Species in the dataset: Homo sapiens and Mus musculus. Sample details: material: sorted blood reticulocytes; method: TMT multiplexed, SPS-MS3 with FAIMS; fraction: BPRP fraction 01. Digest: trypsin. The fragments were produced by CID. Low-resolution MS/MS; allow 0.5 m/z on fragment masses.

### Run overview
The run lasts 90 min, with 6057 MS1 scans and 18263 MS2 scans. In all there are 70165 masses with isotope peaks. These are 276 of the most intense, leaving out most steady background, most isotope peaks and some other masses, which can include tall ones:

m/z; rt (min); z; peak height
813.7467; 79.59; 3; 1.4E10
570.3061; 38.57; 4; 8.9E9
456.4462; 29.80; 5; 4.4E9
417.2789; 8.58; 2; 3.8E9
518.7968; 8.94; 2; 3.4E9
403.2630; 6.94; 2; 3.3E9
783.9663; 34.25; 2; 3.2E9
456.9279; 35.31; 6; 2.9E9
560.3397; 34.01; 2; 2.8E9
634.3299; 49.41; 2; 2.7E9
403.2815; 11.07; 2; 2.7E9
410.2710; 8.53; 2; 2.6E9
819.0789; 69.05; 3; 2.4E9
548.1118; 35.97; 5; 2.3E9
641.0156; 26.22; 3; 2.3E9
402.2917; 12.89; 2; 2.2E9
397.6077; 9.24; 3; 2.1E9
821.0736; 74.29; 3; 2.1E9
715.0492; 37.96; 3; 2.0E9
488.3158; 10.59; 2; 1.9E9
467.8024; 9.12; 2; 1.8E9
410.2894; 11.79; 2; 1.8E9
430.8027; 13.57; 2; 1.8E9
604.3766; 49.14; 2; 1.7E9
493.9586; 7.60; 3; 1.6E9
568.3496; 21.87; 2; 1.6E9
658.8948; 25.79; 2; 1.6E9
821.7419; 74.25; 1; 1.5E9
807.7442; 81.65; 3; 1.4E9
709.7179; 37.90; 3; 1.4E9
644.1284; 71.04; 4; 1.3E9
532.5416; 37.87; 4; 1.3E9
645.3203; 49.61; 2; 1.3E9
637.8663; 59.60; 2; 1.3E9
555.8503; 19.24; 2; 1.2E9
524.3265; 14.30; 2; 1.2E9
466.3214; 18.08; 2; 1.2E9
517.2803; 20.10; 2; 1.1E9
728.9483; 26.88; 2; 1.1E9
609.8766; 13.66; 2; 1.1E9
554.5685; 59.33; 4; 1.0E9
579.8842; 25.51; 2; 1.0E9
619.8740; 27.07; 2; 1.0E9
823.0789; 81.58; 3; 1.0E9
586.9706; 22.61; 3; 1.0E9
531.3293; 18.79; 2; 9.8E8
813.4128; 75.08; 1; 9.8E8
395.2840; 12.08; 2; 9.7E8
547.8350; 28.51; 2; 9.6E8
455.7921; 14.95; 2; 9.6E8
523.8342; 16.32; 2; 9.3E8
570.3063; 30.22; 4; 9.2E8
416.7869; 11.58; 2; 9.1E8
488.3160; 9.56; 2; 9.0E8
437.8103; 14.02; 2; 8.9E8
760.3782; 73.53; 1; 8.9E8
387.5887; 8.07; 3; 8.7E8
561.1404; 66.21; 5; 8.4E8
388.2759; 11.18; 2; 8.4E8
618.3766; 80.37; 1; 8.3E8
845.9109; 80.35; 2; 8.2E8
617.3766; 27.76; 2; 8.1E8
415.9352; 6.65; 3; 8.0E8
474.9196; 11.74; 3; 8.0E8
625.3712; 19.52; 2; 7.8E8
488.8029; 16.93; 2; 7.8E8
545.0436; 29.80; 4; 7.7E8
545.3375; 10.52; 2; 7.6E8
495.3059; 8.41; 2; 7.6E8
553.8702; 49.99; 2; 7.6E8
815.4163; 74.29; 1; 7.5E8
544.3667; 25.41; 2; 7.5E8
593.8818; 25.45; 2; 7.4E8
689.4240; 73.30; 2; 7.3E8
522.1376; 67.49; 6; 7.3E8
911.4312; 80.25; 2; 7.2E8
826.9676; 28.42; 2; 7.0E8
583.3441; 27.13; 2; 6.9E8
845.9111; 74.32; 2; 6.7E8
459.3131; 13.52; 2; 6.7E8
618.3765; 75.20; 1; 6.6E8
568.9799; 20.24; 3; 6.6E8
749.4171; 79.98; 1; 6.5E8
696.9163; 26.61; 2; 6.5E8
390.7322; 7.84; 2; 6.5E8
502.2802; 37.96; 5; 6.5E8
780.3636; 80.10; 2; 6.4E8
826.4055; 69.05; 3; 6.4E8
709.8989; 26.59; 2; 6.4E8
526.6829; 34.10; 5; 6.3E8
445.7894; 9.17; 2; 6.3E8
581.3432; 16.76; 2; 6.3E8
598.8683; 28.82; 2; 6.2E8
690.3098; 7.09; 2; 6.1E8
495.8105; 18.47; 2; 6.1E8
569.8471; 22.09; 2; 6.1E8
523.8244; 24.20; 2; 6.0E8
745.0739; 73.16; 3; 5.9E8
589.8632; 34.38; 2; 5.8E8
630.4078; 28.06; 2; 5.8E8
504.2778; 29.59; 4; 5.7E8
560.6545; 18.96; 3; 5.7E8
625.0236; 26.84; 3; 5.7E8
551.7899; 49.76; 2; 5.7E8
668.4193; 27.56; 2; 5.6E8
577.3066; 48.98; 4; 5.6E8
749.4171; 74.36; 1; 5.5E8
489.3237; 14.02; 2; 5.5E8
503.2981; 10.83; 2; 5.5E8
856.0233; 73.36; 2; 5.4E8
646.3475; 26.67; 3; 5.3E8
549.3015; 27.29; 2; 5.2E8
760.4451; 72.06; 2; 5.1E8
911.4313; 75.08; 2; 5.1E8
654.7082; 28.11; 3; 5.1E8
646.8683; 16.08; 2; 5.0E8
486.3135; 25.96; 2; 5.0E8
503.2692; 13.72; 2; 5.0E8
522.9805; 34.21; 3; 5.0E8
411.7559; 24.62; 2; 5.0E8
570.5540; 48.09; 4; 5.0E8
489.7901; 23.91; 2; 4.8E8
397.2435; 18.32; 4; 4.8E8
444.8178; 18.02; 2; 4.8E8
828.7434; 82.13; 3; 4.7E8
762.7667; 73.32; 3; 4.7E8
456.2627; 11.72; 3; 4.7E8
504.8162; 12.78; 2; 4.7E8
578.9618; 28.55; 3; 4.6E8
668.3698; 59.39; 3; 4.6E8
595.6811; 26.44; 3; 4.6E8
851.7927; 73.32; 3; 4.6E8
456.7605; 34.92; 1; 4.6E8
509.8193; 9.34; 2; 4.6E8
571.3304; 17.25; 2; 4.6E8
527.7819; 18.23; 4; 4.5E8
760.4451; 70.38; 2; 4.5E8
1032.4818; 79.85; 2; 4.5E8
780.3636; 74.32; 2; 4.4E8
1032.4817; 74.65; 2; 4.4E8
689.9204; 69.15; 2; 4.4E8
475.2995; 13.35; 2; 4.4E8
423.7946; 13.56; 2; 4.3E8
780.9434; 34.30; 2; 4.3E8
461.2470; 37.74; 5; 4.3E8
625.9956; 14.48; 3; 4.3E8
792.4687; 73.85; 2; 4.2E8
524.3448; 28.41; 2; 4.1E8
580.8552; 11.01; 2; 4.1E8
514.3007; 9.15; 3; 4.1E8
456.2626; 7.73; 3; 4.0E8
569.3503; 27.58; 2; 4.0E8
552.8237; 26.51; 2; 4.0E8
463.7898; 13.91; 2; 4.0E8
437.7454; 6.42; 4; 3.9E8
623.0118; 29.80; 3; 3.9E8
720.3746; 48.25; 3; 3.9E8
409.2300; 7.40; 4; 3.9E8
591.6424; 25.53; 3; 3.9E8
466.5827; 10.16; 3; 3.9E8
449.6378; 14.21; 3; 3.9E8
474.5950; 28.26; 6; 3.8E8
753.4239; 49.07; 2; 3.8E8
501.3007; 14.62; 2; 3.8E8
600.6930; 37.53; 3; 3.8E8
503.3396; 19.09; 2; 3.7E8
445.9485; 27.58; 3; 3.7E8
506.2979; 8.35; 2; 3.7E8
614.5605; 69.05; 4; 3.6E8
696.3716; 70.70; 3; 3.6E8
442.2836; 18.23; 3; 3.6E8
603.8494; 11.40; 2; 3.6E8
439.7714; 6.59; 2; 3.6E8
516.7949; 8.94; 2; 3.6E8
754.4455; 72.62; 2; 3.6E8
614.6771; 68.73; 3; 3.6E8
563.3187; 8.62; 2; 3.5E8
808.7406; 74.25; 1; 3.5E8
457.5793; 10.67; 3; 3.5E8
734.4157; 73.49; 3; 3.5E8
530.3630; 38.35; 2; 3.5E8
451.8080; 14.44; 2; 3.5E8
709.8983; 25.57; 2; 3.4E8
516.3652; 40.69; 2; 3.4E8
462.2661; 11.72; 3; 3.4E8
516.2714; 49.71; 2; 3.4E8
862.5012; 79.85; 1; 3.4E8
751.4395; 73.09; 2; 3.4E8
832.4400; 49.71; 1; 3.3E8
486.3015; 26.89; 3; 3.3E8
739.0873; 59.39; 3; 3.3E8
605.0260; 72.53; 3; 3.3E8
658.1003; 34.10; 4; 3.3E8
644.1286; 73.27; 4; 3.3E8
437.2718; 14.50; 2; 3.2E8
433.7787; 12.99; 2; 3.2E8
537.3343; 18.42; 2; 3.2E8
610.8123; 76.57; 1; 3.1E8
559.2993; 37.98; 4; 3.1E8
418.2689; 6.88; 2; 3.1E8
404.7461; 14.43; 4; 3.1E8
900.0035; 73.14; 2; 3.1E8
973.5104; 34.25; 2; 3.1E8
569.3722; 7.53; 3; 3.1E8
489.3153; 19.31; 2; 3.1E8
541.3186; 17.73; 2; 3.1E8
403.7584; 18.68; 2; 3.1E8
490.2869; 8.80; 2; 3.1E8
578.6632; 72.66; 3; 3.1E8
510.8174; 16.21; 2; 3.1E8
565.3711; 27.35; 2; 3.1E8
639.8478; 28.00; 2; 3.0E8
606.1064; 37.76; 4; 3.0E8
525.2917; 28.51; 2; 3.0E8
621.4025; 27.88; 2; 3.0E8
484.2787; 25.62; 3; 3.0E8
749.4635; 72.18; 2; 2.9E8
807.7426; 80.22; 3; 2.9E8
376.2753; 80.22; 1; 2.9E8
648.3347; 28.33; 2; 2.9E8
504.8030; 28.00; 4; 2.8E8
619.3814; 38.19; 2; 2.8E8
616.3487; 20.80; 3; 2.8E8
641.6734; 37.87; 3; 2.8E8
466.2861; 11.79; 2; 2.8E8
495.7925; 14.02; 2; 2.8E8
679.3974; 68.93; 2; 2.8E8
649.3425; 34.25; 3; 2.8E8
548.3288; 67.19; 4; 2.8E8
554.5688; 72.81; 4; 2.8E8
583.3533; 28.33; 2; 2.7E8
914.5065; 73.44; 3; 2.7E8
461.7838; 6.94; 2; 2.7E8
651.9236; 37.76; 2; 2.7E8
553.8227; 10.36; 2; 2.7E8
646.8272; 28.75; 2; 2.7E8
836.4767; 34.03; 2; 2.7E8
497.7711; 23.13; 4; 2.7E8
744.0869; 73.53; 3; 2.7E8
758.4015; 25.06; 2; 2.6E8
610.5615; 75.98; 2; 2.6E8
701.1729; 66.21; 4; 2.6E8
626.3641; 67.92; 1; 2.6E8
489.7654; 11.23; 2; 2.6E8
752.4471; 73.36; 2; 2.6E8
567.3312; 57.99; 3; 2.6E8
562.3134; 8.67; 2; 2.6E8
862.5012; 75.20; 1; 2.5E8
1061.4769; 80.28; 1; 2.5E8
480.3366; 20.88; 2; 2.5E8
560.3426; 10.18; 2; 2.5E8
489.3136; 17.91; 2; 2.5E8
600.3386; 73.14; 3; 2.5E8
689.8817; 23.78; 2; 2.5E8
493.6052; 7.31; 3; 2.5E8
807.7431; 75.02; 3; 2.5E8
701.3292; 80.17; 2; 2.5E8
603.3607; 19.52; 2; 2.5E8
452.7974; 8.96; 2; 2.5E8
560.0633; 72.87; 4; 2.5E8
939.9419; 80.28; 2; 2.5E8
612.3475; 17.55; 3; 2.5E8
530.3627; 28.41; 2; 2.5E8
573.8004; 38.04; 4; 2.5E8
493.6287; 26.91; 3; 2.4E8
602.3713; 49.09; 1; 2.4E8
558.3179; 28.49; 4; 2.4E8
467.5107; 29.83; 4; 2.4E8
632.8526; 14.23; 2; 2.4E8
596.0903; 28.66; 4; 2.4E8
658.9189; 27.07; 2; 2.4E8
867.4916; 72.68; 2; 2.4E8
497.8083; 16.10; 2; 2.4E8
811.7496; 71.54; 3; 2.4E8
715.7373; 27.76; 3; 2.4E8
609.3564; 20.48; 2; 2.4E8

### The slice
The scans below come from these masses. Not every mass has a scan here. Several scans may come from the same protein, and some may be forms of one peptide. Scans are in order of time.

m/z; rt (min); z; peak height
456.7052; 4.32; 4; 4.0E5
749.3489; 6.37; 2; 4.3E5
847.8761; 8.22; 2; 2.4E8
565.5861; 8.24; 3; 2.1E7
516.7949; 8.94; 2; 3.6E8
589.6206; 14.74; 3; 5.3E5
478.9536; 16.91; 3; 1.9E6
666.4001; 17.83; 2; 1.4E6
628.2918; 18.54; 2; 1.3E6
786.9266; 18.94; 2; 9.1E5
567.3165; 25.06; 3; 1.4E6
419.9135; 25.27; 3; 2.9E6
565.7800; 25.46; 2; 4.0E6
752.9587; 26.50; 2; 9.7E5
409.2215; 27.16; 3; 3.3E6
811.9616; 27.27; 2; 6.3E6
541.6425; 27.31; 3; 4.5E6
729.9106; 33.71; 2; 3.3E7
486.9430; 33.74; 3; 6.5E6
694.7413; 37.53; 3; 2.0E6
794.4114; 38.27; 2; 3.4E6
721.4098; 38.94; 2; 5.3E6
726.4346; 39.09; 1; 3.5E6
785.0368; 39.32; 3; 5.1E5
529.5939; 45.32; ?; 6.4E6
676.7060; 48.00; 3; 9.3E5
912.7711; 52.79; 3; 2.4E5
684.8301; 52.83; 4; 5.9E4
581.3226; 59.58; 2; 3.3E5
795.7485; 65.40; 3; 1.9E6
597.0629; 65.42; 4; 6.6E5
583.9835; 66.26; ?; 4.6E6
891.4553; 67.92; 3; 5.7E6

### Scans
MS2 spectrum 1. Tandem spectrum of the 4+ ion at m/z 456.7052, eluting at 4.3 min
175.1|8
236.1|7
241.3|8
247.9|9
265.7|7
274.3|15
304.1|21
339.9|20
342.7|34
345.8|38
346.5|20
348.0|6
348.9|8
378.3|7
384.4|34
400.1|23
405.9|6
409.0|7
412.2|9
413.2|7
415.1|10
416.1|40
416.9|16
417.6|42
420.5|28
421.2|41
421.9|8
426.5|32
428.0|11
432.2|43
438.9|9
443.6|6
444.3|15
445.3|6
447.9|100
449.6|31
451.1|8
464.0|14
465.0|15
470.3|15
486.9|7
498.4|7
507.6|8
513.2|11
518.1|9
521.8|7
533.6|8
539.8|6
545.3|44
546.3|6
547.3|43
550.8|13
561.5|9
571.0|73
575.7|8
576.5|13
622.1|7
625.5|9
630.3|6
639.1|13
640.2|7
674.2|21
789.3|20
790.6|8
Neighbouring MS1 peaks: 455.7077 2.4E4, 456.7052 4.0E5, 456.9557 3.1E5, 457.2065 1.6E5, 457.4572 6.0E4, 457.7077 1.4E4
Peak labels: y1 (175.1), y4²⁺ (274.3), y2 (304.1), y5²⁺ (342.7), y8³⁺ (345.8), y9³⁺ (384.4), y6²⁺ (400.1), b2 (416.1), b2 13C (416.9), b9³⁺ (426.5), y3 (432.2), y7²⁺ (449.6), b7²⁺ or y12³⁺ (513.2), y8²⁺ (518.1), b3 (545.3), b3 13C (546.3), y4 (547.3), b8²⁺ (571.0), y9²⁺ (575.7), b9-H2O²⁺ (630.3), b9²⁺ (639.1), b4 (674.2), b5 (789.3)
Match: [+229.1629]-GEEEDHVDHDQER [99%]
Protein: AP-3 complex subunit delta-1 (Ap3d1, O54774)

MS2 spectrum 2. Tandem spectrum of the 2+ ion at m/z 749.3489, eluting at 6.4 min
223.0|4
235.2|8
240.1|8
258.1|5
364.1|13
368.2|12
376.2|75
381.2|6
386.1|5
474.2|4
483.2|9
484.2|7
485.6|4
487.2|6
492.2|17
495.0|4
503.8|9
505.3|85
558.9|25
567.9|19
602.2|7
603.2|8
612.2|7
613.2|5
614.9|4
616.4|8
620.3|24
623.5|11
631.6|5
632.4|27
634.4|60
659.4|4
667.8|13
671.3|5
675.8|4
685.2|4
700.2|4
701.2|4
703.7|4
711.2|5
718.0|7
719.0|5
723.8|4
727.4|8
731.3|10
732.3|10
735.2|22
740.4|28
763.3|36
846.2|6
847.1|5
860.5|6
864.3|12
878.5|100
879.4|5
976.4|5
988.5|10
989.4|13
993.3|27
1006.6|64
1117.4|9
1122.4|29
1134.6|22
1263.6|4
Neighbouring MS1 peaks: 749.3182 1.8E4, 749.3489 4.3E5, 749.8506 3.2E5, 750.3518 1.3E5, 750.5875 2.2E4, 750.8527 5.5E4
Peak labels: b2 (235.2), b3 (364.1), y1 (376.2), b4-H2O (474.2), y2-H2O (487.2), b4 (492.2), y6²⁺ (503.8), y2 (505.3), y7-H2O²⁺ (558.9), y7²⁺ (567.9), b5-H2O (602.2), b5-NH3 (603.2), y3-H2O (616.4), b5 (620.3), y8-H2O²⁺ (623.5), y8²⁺ (632.4), y3 (634.4), y9²⁺ (667.8), b6 (735.2), p-H2O²⁺ (740.4), y4 (763.3), b7-H2O (846.2), y5-H2O (860.5), b7 (864.3), y5 (878.5), y5 13C (879.4), b8-NH3 (976.4), y6-H2O (988.5), y6-NH3 (989.4), b8 (993.3), y6 (1006.6), y7-NH3 (1117.4), b9 (1122.4), y7 (1134.6), y8 (1263.6)
Match: YAEQQDEEEK[+229.1629] [99%]
Protein: ATP-dependent RNA helicase DHX29 (Dhx29, Q6PGC1)

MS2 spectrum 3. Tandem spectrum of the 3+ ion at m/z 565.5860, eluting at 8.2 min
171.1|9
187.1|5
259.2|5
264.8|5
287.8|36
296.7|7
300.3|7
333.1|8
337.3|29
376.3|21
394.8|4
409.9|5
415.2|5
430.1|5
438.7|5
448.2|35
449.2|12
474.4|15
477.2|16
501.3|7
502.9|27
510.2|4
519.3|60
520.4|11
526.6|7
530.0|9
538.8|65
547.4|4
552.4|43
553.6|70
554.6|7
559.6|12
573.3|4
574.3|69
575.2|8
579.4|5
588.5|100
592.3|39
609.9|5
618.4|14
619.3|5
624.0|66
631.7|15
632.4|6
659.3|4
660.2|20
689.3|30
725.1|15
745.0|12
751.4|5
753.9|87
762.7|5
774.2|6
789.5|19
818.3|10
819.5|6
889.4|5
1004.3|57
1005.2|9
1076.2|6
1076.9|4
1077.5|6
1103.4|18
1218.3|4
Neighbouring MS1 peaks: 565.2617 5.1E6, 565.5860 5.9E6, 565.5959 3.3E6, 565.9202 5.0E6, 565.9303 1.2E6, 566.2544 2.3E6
Peak labels: b2 (171.1), y3²⁺ (296.7), b3 (300.3), y1 (376.3), b4 (415.2), y2 (477.2), b9²⁺ (502.9), b5 (530.0), b10²⁺ (552.4), p-H2O³⁺ (559.6), y8-H2O²⁺ or y3-H2O (574.3), y3 (592.3), b11²⁺ (609.9), y9-H2O²⁺ (631.7), b6 (659.3), b12²⁺ (660.2), y10-H2O²⁺ (689.3), y11-H2O²⁺ (753.9), b7 (774.2), y5-NH3 or y12-H2O²⁺ (789.5), b8 (889.4), b9 (1004.3), b9 13C (1005.2), b10 (1103.4), b11 (1218.3)
Match: VAEDDEDDDVDTK[+229.1629] [99%]
Protein: Prothymosin alpha (Ptma, P26350)

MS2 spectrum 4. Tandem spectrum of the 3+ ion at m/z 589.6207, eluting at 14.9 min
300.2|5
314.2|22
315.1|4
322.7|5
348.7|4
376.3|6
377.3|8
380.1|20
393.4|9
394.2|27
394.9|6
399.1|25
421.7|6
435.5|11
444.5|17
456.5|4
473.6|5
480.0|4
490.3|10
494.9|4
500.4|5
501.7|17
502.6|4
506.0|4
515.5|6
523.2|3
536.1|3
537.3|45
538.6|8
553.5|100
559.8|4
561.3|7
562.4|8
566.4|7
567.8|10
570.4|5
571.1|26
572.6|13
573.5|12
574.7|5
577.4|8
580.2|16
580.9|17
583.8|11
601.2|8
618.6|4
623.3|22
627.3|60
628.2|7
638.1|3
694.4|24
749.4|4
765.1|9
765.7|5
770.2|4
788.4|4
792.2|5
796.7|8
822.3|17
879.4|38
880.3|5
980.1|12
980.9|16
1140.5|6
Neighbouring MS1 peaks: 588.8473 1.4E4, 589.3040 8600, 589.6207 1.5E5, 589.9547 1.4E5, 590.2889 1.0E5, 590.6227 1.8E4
Peak labels: b3²⁺ (314.2), b4²⁺ (394.2), b2 (490.3), b7²⁺ (501.7), b8²⁺ (537.3), y4 (566.4), y11²⁺ (571.1), b9²⁺ (572.6), p-H2O³⁺ (583.8), b10²⁺ (601.2), y5 (623.3), b3 (627.3), b3 13C (628.2), y6 (694.4), y7 (765.1), y8 (822.3), y9 (879.4), y9 13C (880.3), y11 (1140.5)
Match: [+229.1629]-YPHC[+57.0215]TGGAAGYIDR [99%]
Protein: Heparan-alpha-glucosaminide N-acetyltransferase (Hgsnat, Q3UDW8)

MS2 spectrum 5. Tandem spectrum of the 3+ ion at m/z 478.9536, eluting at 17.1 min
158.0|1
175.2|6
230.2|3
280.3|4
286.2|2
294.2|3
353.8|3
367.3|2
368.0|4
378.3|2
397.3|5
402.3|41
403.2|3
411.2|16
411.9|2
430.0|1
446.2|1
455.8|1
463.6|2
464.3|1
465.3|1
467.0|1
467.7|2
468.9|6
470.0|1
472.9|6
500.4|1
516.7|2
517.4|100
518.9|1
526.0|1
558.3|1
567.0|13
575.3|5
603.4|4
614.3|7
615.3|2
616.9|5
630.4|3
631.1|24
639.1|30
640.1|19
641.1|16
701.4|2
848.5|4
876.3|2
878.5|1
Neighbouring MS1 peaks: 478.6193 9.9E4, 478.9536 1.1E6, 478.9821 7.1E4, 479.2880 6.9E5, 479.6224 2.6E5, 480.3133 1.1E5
Peak labels: y1 (175.2), b1²⁺ (294.2), b2²⁺ (368.0), y3 (402.3), y3 13C (403.2), b3²⁺ (411.2), b5²⁺ or y4 (517.4), b6²⁺ (567.0), y5 (614.3), y5 13C (615.3), b7²⁺ (631.1), y7 (848.5)
Match: [+229.1629]-K[+229.1629]FSPDVQR [99%]
Protein: Ubiquitin-conjugating enzyme E2 T (Ube2t, Q9CQ37)

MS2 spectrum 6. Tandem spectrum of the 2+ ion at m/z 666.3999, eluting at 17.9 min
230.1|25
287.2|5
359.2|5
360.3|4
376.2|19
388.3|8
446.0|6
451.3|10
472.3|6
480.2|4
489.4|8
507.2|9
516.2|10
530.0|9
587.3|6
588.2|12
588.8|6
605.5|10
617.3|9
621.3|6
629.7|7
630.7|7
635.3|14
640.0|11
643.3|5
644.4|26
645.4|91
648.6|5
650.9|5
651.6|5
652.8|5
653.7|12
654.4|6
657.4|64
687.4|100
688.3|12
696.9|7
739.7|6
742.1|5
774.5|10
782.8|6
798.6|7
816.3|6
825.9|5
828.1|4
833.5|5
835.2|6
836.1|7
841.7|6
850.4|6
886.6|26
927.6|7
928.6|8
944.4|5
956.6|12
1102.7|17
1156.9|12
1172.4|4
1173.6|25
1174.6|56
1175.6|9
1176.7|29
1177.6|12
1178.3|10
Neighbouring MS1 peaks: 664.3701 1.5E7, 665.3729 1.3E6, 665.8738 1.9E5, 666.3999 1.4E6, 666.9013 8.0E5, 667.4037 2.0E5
Peak labels: b1 (287.2), y1-NH3 (359.2), y1 (376.2), b2 (388.3), y2-NH3 (472.3), y2 (489.4), b3 (516.2), a4 (617.3), b4 (645.4), p-H2O²⁺ (657.4), y4 (687.4), y4 13C (688.3), y5-H2O (798.6), y5 (816.3), y6-NH3 (927.6), a7 (928.6), y6 (944.4), b7 (956.6)
Match: [+229.1629]-GTQEPTLK[+229.1629] [99%]
Protein: [F-actin]-monooxygenase MICAL3 (Mical3, Q8CJ19)

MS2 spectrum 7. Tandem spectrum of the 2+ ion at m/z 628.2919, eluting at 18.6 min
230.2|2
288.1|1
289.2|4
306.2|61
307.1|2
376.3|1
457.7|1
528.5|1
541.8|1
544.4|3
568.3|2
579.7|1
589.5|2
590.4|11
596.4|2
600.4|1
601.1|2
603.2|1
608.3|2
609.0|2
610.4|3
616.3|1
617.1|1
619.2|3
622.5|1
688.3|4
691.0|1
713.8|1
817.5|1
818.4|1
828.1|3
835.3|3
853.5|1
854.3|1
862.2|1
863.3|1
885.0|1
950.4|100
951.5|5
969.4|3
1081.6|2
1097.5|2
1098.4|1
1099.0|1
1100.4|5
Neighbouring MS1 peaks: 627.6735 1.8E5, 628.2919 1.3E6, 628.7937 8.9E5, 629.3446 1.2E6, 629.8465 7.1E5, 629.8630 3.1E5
Peak labels: y2-NH3 (289.2), y2 (306.2), b3 (544.4), p-H2O²⁺ (619.2), b5 (688.3), b6 (835.3), b7 (950.4), y8 (969.4)
Match: [+229.1629]-GPC[+57.0215]GSFDMR [99%]
Protein: ATP-dependent RNA helicase DHX30 (Dhx30, Q99PU8)

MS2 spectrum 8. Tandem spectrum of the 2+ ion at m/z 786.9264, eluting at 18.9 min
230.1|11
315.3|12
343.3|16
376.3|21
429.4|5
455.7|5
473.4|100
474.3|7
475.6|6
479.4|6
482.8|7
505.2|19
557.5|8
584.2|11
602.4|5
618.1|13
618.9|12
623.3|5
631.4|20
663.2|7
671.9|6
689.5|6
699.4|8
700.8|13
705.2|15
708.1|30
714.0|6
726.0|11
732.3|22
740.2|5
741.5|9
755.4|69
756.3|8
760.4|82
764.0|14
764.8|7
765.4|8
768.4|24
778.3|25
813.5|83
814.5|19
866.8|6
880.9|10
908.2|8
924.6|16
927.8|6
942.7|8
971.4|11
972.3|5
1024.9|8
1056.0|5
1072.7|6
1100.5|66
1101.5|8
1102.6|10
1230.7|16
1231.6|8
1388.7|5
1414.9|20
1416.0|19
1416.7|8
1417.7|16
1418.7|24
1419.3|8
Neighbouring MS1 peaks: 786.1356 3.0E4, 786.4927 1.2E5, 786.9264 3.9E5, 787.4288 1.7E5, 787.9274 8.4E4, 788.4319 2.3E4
Peak labels: a1 (315.3), b1 (343.3), y1 (376.3), y2 (473.4), y2 13C (474.3), y3 (602.4), b4 (631.4), y4-NH3 (699.4), b5 (760.4), y5 (813.5), y5 13C (814.5), y6-H2O (924.6), y6 (942.7), b8 (1100.5), b8 13C (1101.5), y7 (1102.6), y9 (1230.7), y9 13C (1231.6)
Match: [+229.1629]-IGAC[+57.0215]EPNEPK[+229.1629] [99%]
Protein: ATP-dependent RNA helicase DHX29 (Dhx29, Q6PGC1)

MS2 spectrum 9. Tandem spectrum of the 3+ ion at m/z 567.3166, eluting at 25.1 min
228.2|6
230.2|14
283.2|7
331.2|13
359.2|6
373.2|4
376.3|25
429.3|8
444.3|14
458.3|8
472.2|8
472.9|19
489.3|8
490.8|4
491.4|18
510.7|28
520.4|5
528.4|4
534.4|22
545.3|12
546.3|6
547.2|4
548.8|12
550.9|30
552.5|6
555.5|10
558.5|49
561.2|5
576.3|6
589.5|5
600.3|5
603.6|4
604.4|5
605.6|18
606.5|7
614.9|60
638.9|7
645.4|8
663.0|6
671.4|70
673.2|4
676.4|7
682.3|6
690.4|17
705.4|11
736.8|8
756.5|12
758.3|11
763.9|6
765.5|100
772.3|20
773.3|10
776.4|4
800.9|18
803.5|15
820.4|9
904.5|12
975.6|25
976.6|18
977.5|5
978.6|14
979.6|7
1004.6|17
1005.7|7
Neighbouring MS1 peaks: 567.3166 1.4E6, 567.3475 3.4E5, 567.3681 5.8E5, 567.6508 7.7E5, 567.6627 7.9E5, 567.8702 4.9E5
Peak labels: b3 (228.2), a4 (331.2), b4 (359.2), y1 (376.3), y6²⁺ (472.9), y2 (491.4), b10²⁺ (548.8), y7²⁺ (550.9), b6 (600.3), y3 (604.4), b11²⁺ (605.6), y8²⁺ (614.9), y9²⁺ (671.4), y10²⁺ (736.8), b7 (756.5), y11²⁺ (765.5), y12²⁺ (800.9)
Match: VAGMLQRPDQLDK[+229.1629] [99%]
Protein: Exocyst complex component 3 (Exoc3, Q6KAR6)

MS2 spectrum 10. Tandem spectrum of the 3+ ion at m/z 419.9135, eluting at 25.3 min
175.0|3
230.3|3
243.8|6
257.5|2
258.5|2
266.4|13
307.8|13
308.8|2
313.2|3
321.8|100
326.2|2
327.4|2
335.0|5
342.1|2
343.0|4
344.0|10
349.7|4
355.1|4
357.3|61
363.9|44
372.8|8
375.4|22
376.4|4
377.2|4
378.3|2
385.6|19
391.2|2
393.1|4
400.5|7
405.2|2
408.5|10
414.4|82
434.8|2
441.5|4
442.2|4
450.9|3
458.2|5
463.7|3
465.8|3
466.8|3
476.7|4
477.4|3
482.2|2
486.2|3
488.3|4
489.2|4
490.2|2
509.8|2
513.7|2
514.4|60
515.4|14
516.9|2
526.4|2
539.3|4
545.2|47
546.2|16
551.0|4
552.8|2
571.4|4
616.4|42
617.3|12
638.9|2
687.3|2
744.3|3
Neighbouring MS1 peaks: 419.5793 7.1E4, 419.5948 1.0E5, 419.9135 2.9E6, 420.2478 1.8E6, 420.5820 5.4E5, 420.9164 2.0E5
Peak labels: y1 (175.0), b3²⁺ (321.8), b4²⁺ (357.3), y7-H2O²⁺ (363.9), y7²⁺ (372.8), y3 (375.4), y3 13C (376.4), b5²⁺ (385.6), y4 (488.3), b2 (514.4), b2 13C (515.4), y5 (545.2), y5 13C (546.2), y6 (616.4), y6 13C (617.3)
Match: [+229.1629]-FHQAGLSLR [99%]
Protein: Ubiquitin carboxyl-terminal hydrolase 45 (Usp45, Q8K387)

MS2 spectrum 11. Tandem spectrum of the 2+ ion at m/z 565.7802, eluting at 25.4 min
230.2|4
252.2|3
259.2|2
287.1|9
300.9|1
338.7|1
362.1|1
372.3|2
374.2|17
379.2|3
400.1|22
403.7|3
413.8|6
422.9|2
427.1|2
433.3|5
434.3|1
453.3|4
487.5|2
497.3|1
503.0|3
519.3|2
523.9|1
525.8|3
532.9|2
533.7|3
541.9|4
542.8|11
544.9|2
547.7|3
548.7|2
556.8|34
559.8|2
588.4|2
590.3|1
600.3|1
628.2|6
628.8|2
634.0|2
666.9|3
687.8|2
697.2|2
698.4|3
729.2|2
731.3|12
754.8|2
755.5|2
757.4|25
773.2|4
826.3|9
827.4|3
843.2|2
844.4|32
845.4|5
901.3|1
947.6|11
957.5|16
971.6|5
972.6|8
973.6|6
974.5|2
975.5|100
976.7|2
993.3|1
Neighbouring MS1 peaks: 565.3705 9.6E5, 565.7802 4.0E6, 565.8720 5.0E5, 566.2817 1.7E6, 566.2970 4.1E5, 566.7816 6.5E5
Peak labels: y4²⁺ (252.2), y2 or b1 (287.1), a2 (372.3), y3 (374.2), b2 (400.1), p-H2O²⁺ (556.8), y6 (731.3), b5 (757.4), y7-H2O or b6-H2O (826.3), y7 or b6 (844.4), b7-H2O (957.5), b7 (975.5)
Match: [+229.1629]-GIPMESMH [99%]
Protein: Uroporphyrinogen-III synthase (Uros, P51163)

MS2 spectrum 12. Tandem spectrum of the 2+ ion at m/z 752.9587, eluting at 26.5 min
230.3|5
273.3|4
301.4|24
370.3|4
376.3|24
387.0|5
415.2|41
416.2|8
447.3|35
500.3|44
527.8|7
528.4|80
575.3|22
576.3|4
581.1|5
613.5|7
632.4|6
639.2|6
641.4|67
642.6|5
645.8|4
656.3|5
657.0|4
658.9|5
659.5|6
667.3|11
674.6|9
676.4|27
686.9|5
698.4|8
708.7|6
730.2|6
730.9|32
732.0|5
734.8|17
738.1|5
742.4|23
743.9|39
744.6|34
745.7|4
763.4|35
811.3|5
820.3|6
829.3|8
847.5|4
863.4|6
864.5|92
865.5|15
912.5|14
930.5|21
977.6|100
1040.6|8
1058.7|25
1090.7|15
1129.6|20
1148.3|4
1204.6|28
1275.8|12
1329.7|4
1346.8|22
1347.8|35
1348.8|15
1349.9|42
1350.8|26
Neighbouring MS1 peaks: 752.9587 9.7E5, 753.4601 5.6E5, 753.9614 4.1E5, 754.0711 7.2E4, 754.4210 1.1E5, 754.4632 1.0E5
Peak labels: a1 (273.3), y1 (376.3), b2 (415.2), b2 13C (416.2), y2 (447.3), a3 (500.3), b3 (528.4), y3 (575.3), y3 13C (576.3), a4 (613.5), b4 (641.4), y4 (676.4), b5 (742.4), p-H2O²⁺ (743.9), y5 (763.4), y6-NH3 (847.5), y6 (864.5), y6 13C (865.5), b7-H2O (912.5), b7 (930.5), y7 (977.6), b8-H2O (1040.6), b8 (1058.7), y8 (1090.7), b9 (1129.6), y9 (1204.6)
Match: [+229.1629]-ANIITSTQAK[+229.1629] [99%]
Protein: Lysosomal cholesterol signaling protein (Gpr155, A2AWR3)

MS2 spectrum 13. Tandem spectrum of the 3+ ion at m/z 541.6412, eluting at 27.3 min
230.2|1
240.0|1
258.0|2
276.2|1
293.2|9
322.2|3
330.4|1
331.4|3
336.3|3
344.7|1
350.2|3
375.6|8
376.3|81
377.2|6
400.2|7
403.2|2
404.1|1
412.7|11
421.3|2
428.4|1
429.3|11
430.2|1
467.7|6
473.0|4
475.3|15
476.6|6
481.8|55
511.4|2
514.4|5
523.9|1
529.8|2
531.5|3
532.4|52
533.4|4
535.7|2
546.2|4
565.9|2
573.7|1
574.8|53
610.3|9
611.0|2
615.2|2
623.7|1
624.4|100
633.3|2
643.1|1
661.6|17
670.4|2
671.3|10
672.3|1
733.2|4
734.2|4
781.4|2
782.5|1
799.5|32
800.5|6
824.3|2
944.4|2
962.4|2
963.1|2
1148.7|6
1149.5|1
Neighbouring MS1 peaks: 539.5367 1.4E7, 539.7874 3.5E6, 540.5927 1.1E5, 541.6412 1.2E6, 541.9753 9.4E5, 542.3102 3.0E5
Peak labels: y4²⁺ (331.4), y1 (376.3), y1 13C (377.2), b5²⁺ (400.2), y5²⁺ (412.7), b2 (429.3), b2 13C (430.2), b6-H2O²⁺ (473.0), y2 (475.3), b6²⁺ (481.8), y3 (532.4), y3 13C (533.4), p-H2O³⁺ (535.7), b7²⁺ (546.2), b8²⁺ (574.8), b9²⁺ (624.4), y4 (661.6), b4 (671.3), b4 13C (672.3), b5-H2O (781.4), b5-H2O 13C (782.5), b5 (799.5), b5 13C (800.5), b8 (1148.7), b8 13C (1149.5)
Match: [+229.1629]-QALEQYEGVK[+229.1629] [99%]
Protein: Switch-associated protein 70 (Swap70, Q6A028)

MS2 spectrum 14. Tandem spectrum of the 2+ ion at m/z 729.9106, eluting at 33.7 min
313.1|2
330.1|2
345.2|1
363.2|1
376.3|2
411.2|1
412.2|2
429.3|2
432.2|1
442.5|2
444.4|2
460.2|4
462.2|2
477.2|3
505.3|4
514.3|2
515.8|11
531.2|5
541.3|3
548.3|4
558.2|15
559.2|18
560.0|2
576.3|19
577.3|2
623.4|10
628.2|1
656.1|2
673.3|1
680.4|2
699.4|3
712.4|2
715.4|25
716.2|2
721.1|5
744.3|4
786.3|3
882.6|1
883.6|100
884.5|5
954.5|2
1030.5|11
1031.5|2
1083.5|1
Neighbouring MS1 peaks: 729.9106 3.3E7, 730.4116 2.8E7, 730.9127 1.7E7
Peak labels: y1 (376.3), b5-NH3 (412.2), y2 (505.3), y7²⁺ (515.8), a6 (548.3), b6-H2O (558.2), b6-NH3 (559.2), b6-NH3 13C (560.0), b6 (576.3), b6 13C (577.3), y10²⁺ (623.4), b7 (673.3), y4 (715.4), y4 13C (716.2), b8 (744.3), y5 (786.3), y6 (883.6), y6 13C (884.5), b10 (954.5), y7 (1030.5), y7 13C (1031.5)
Match: VNSGAFPAPIEK[+229.1629] [99%]

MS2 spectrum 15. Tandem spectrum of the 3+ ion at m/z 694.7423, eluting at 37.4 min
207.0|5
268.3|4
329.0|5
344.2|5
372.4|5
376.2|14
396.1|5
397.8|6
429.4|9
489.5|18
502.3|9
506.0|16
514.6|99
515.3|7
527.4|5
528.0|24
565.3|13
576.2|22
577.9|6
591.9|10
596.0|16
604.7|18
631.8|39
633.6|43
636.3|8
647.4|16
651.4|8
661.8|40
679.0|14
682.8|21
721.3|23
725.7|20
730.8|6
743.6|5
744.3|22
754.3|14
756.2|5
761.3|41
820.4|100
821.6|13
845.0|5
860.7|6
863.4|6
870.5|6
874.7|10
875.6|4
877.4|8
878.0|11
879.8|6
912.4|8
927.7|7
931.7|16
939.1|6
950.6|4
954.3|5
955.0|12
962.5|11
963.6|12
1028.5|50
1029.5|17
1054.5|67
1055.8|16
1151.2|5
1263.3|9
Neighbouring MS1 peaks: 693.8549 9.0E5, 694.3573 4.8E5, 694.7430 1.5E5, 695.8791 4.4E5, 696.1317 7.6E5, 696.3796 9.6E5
Peak labels: b1 (329.0), y1 (376.2), y2 (489.5), y8²⁺ (514.6), b7²⁺ (528.0), y3 or b8²⁺ (576.2), b9²⁺ (604.7), y10²⁺ (631.8), y4 (633.6), b10²⁺ (661.8), b4 (721.3), b11²⁺ (725.7), y5-NH3 (744.3), b12²⁺ (754.3), y5 (761.3), b5 (820.4), b14-H2O²⁺ (845.0), y6 (874.7), y6 13C (875.6), y14²⁺ (877.4), y7 (931.7), y8 (1028.5), y8 13C (1029.5), b7 (1054.5)
Match: [+229.1629]-VYQTVPHPGIQGSLK[+229.1629] [99%]
Protein: Uroporphyrinogen-III synthase (Uros, P51163)

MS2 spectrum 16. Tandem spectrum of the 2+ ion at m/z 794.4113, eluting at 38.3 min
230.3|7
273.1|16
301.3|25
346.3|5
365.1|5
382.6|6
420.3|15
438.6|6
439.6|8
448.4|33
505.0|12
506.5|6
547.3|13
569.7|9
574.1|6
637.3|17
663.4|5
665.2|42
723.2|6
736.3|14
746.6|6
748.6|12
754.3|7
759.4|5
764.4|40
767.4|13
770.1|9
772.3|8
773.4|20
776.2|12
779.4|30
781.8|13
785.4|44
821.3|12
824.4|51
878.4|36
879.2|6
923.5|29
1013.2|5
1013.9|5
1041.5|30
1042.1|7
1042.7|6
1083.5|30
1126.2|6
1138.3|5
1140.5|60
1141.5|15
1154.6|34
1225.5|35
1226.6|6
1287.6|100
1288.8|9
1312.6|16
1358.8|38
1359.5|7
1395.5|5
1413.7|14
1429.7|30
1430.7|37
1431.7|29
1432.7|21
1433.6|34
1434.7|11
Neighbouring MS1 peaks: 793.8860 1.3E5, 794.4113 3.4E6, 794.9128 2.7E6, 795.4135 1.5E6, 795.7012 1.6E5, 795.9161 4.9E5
Peak labels: a1 (273.1), b1 (301.3), a2 (420.3), b2 (448.4), y5 (547.3), a4 (637.3), b4 (665.2), b5 (764.4), y7 (767.4), p-H2O²⁺ (785.4), b6 (821.3), y8 (824.4), b7 (878.4), y9 (923.5), b8 (1041.5), y10 (1083.5), y11 (1140.5), y11 13C (1141.5), b9 (1154.6), b10 (1225.5), b10 13C (1226.6), y12 (1287.6), y12 13C (1288.8), b11 (1312.6), b12 (1413.7)
Match: [+229.1629]-AFGC[+57.0215]VGGYIASTR [99%]
Protein: 5-aminolevulinate synthase, erythroid-specific, mitochondrial (Alas2, P08680)

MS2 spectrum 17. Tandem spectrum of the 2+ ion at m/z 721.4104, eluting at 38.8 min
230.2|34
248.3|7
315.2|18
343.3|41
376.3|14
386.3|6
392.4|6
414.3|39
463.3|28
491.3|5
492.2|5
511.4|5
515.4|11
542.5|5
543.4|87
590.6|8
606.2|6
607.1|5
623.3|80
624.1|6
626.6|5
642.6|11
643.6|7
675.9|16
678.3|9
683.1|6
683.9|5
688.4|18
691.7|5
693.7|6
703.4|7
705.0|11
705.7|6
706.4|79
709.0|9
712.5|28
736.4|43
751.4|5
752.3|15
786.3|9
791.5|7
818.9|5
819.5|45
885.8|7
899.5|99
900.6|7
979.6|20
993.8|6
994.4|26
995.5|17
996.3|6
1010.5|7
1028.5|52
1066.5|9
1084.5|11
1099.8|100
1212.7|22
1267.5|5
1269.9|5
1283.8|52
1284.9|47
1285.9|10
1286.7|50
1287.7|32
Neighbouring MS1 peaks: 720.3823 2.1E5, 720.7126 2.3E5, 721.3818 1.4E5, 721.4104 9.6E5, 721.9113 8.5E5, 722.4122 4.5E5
Peak labels: a1 (315.2), b1 (343.3), y1 (376.3), a2 (386.3), b2 (414.3), y2 (463.3), a3 (515.4), b3 (543.4), y3 (623.3), b4-H2O (688.4), b4 (706.4), p-H2O²⁺ (712.5), y4 (736.4), a5 (791.5), b5 (819.5), y5 (899.5), y5 13C (900.6), b6 (979.6), y6-H2O (1010.5), y6 (1028.5), b7 (1066.5), y7 (1099.8)
Match: [+229.1629]-LAEYIC[+57.0215]SK[+229.1629] [99%]
Protein: Uroporphyrinogen-III synthase (Uros, P51163)

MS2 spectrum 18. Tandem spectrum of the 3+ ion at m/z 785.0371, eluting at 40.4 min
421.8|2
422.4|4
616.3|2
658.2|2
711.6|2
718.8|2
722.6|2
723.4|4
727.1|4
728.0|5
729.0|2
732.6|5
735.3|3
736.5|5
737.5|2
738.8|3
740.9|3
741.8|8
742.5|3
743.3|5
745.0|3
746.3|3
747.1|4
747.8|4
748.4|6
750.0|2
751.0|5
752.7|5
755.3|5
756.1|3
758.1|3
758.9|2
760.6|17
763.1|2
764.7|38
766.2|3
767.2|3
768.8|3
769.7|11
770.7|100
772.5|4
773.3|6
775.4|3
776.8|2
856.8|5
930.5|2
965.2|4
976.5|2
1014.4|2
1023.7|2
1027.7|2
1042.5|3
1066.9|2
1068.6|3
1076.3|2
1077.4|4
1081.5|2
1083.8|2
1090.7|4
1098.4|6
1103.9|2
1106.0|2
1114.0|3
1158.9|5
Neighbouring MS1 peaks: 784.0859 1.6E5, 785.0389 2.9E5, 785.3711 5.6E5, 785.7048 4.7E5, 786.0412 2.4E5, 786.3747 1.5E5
Peak labels: -
Match: no confident match

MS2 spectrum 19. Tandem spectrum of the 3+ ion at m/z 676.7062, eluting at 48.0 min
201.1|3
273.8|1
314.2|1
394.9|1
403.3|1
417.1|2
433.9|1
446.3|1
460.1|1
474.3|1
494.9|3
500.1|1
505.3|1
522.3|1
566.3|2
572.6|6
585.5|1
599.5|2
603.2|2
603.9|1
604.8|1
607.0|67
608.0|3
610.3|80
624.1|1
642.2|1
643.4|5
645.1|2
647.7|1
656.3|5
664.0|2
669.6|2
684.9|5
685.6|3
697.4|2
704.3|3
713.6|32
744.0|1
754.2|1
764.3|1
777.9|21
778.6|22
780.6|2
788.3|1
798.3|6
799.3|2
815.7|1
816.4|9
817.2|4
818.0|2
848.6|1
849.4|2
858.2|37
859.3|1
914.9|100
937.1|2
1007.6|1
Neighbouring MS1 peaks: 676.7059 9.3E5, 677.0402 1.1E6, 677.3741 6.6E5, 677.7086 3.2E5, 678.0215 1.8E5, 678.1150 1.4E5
Peak labels: b2 (201.1), y15³⁺ (572.6), b11²⁺ (599.5), y10²⁺ (607.0), y16³⁺ (610.3), y11²⁺ (656.3), y12²⁺ (684.9), y13²⁺ (713.6), y14²⁺ (777.9), b8-H2O (798.3), b8-H2O 13C (799.3), b8 (816.4), y15²⁺ (858.2), y16²⁺ (914.9)
Match: TVLC[+57.0215]EGGVPQRPVIFVTR [99%]
Protein: Apoptotic protease-activating factor 1 (Apaf1, O88879)

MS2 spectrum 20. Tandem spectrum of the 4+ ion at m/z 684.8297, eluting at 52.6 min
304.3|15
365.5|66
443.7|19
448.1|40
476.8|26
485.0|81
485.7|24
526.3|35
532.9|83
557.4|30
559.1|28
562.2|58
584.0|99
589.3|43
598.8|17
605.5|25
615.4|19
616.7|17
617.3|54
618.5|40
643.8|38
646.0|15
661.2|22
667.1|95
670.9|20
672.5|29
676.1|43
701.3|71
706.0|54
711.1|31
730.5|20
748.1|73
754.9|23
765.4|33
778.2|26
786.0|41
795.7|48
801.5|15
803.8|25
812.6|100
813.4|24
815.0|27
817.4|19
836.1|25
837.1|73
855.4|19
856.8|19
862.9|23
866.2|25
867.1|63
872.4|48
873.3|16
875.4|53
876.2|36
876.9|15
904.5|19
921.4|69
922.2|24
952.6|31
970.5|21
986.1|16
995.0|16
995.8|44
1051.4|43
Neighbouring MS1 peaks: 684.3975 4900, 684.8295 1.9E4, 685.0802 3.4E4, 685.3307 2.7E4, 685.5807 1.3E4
Peak labels: y11²⁺ (557.4), y5 (617.3), y13²⁺ (670.9), b5-H2O (730.5), y15²⁺ (786.0), b13²⁺ (812.6), y8-NH3 (855.4), y8 (872.4), y8 13C (873.3), y18²⁺ (921.4), b7 (952.6), y19-H2O²⁺ (986.1), y19²⁺ (995.0)
Match: [+229.1629]-NVM[+15.9949]SAFGLTDDQVSGPPSAPTEDR [90%]
Protein: TFG protein (Tfg, Q9Z1A1)

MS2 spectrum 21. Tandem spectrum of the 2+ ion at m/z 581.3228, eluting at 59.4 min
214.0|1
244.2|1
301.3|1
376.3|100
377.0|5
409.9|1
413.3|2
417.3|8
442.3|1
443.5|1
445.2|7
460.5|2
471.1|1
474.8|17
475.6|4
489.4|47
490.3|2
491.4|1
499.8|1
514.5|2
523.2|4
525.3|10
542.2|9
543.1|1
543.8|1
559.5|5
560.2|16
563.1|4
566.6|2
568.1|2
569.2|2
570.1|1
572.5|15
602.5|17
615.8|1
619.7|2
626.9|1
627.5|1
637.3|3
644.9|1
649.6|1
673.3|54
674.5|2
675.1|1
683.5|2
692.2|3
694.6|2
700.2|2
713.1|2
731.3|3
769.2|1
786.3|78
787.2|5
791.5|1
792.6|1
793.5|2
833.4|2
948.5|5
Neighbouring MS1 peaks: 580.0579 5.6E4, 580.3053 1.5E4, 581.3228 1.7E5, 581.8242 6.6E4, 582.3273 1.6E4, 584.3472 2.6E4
Peak labels: y1 (376.3), a4 (417.3), b4 (445.2), y2 (489.4), y2 13C (490.3), b5-H2O (542.2), b5-H2O 13C (543.1), b5 (560.2), p-H2O²⁺ (572.5), y3 (602.5), b6 (673.3), b6 13C (674.5), b7 (786.3), b7 13C (787.2)
Match: [+42.0106]-M[+15.9949]PGTDLLK[+229.1629] [65%]
Protein: Sphingosine-1-phosphate lyase 1 (Sgpl1, Q8R0X7), if the peptide is right

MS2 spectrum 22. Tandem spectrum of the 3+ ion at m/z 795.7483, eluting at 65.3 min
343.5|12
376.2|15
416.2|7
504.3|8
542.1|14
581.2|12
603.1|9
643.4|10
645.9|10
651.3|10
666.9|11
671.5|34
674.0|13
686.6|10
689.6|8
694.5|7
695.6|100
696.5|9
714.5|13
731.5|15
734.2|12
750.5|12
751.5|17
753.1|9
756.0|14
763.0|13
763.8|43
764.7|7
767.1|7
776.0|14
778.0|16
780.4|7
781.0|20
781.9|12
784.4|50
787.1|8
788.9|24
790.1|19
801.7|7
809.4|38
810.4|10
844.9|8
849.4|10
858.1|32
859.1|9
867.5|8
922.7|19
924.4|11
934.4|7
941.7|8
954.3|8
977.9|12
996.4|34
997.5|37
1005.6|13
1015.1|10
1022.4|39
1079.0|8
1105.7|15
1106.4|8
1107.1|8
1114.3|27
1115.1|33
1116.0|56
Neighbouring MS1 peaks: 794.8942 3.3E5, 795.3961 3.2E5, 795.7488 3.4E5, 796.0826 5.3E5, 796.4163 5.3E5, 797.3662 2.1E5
Peak labels: y1 (376.2), y2 (504.3), b3 (542.1), a4 (643.4), y9²⁺ (645.9), y3 (651.3), b4 (671.5), y10²⁺ (695.6), b11²⁺ (731.5), y11²⁺ (753.1), b5 (784.4), b12²⁺ (788.9), y12²⁺ (801.7), y5 (809.4), y5 13C (810.4), y13²⁺ (858.1), y14²⁺ (922.7), y6 (924.4), b15²⁺ (941.7), b7 (996.4), b16²⁺ (1005.6), y16²⁺ (1022.4)
Match: [+229.1629]-LAQELPDVTNEDSAFQK[+229.1629] + a sodium ion in place of a proton (+21.982 Da) (site open) [90%]
Protein: Regulator of microtubule dynamics protein 3 (Rmdn3, Q3UJU9)

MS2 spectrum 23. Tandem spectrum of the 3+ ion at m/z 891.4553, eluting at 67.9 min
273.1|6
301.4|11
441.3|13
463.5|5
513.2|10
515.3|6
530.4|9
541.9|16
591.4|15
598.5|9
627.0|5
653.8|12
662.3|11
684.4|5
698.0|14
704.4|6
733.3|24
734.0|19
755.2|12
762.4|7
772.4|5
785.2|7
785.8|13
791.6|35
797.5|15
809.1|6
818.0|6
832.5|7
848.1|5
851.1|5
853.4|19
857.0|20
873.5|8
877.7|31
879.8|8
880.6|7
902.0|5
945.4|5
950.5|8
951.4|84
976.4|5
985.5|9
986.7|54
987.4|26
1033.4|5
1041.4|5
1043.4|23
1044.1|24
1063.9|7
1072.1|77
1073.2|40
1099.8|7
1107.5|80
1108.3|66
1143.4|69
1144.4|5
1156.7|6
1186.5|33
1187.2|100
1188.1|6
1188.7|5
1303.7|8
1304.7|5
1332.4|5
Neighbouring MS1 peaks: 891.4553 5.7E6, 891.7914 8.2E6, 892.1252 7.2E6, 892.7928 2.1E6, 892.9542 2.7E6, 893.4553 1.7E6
Peak labels: a2 (273.1), b4-H2O (441.3), y2 (463.5), b5-NH3 (513.2), b5 (530.4), y7²⁺ (541.9), y3 (591.4), y8²⁺ (598.5), y9²⁺ (662.3), b7-NH3 (684.4), y10²⁺ (698.0), y4 (704.4), y11²⁺ (733.3), b8-NH3 (755.2), b8 (772.4), y20³⁺ (791.6), y12²⁺ (797.5), y5 (832.5), y21³⁺ (853.4), y13²⁺ (877.7), y6 (945.4), y14²⁺ (951.4), y15²⁺ (986.7), y16²⁺ (1043.4), y17²⁺ (1072.1), y18²⁺ (1107.5), y19²⁺ (1143.4), y20²⁺ (1186.5)
Match: NWSAAGNAFC[+57.0215]QAAQLHLQLQSK[+229.1629] [99%]
Protein: Alpha-soluble NSF attachment protein (Napa, Q9DB05)

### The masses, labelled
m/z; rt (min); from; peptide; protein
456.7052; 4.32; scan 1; [+229.1629]-GEEEDHVDHDQER; Ap3d1
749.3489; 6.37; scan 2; YAEQQDEEEK[+229.1629]; Dhx29
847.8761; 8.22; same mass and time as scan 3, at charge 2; VAEDDEDDDVDTK[+229.1629]; Ptma
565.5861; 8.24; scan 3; VAEDDEDDDVDTK[+229.1629]; Ptma
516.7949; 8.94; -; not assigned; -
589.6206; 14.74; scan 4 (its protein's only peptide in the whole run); [+229.1629]-YPHC[+57.0215]TGGAAGYIDR; Hgsnat (rests on one peptide)
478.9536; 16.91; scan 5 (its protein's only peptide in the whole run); [+229.1629]-K[+229.1629]FSPDVQR; Ube2t (rests on one peptide)
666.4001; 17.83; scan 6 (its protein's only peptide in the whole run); [+229.1629]-GTQEPTLK[+229.1629]; Mical3 (rests on one peptide)
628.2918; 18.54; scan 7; [+229.1629]-GPC[+57.0215]GSFDMR; Dhx30
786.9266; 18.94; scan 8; [+229.1629]-IGAC[+57.0215]EPNEPK[+229.1629]; Dhx29
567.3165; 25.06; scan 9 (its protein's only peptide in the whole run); VAGMLQRPDQLDK[+229.1629]; Exoc3 (rests on one peptide)
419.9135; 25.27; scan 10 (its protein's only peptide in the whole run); [+229.1629]-FHQAGLSLR; Usp45 (rests on one peptide)
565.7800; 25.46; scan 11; [+229.1629]-GIPMESMH; Uros
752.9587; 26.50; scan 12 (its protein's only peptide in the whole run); [+229.1629]-ANIITSTQAK[+229.1629]; Gpr155 (rests on one peptide)
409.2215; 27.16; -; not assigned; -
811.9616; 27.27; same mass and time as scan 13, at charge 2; [+229.1629]-QALEQYEGVK[+229.1629]; Swap70
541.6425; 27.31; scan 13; [+229.1629]-QALEQYEGVK[+229.1629]; Swap70
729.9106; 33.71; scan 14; VNSGAFPAPIEK[+229.1629]; -
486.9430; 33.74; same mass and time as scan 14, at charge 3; VNSGAFPAPIEK[+229.1629]; -
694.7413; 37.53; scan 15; [+229.1629]-VYQTVPHPGIQGSLK[+229.1629]; Uros
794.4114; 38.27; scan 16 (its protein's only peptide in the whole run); [+229.1629]-AFGC[+57.0215]VGGYIASTR; Alas2 (rests on one peptide)
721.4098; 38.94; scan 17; [+229.1629]-LAEYIC[+57.0215]SK[+229.1629]; Uros
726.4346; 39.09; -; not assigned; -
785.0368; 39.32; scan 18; not assigned; -
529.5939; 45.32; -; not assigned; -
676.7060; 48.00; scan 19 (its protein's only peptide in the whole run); TVLC[+57.0215]EGGVPQRPVIFVTR; Apaf1 (rests on one peptide)
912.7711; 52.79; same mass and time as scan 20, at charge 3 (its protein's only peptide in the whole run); [+229.1629]-NVM[+15.9949]SAFGLTDDQVSGPPSAPTEDR; Tfg (rests on one peptide)
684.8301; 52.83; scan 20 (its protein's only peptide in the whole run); [+229.1629]-NVM[+15.9949]SAFGLTDDQVSGPPSAPTEDR; Tfg (rests on one peptide)
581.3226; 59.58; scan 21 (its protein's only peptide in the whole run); [+42.0106]-M[+15.9949]PGTDLLK[+229.1629] (uncertain); Sgpl1, if the peptide is right (rests on one peptide)
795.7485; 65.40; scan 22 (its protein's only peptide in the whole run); [+229.1629]-LAQELPDVTNEDSAFQK[+229.1629], carrying a sodium ion in place of a proton (+21.982 Da) at an undetermined site; Rmdn3 (rests on one peptide)
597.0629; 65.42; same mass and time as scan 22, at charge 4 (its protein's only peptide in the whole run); [+229.1629]-LAQELPDVTNEDSAFQK[+229.1629] with a sodium ion in place of a proton (+21.982 Da) (unlocalised); Rmdn3 (rests on one peptide)
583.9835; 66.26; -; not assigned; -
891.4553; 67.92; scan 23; NWSAAGNAFC[+57.0215]QAAQLHLQLQSK[+229.1629]; Napa

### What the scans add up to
- Scans 2 and 8: 2 peptides of ATP-dependent RNA helicase DHX29 (Dhx29, Q6PGC1). These scans cover residues 234-243 and 1055-1064 of its 1365 residues.
- Scans 11, 15 and 17: 3 peptides of Uroporphyrinogen-III synthase (Uros, P51163). These scans cover residues 125-132 and 159-181 of its 265 residues.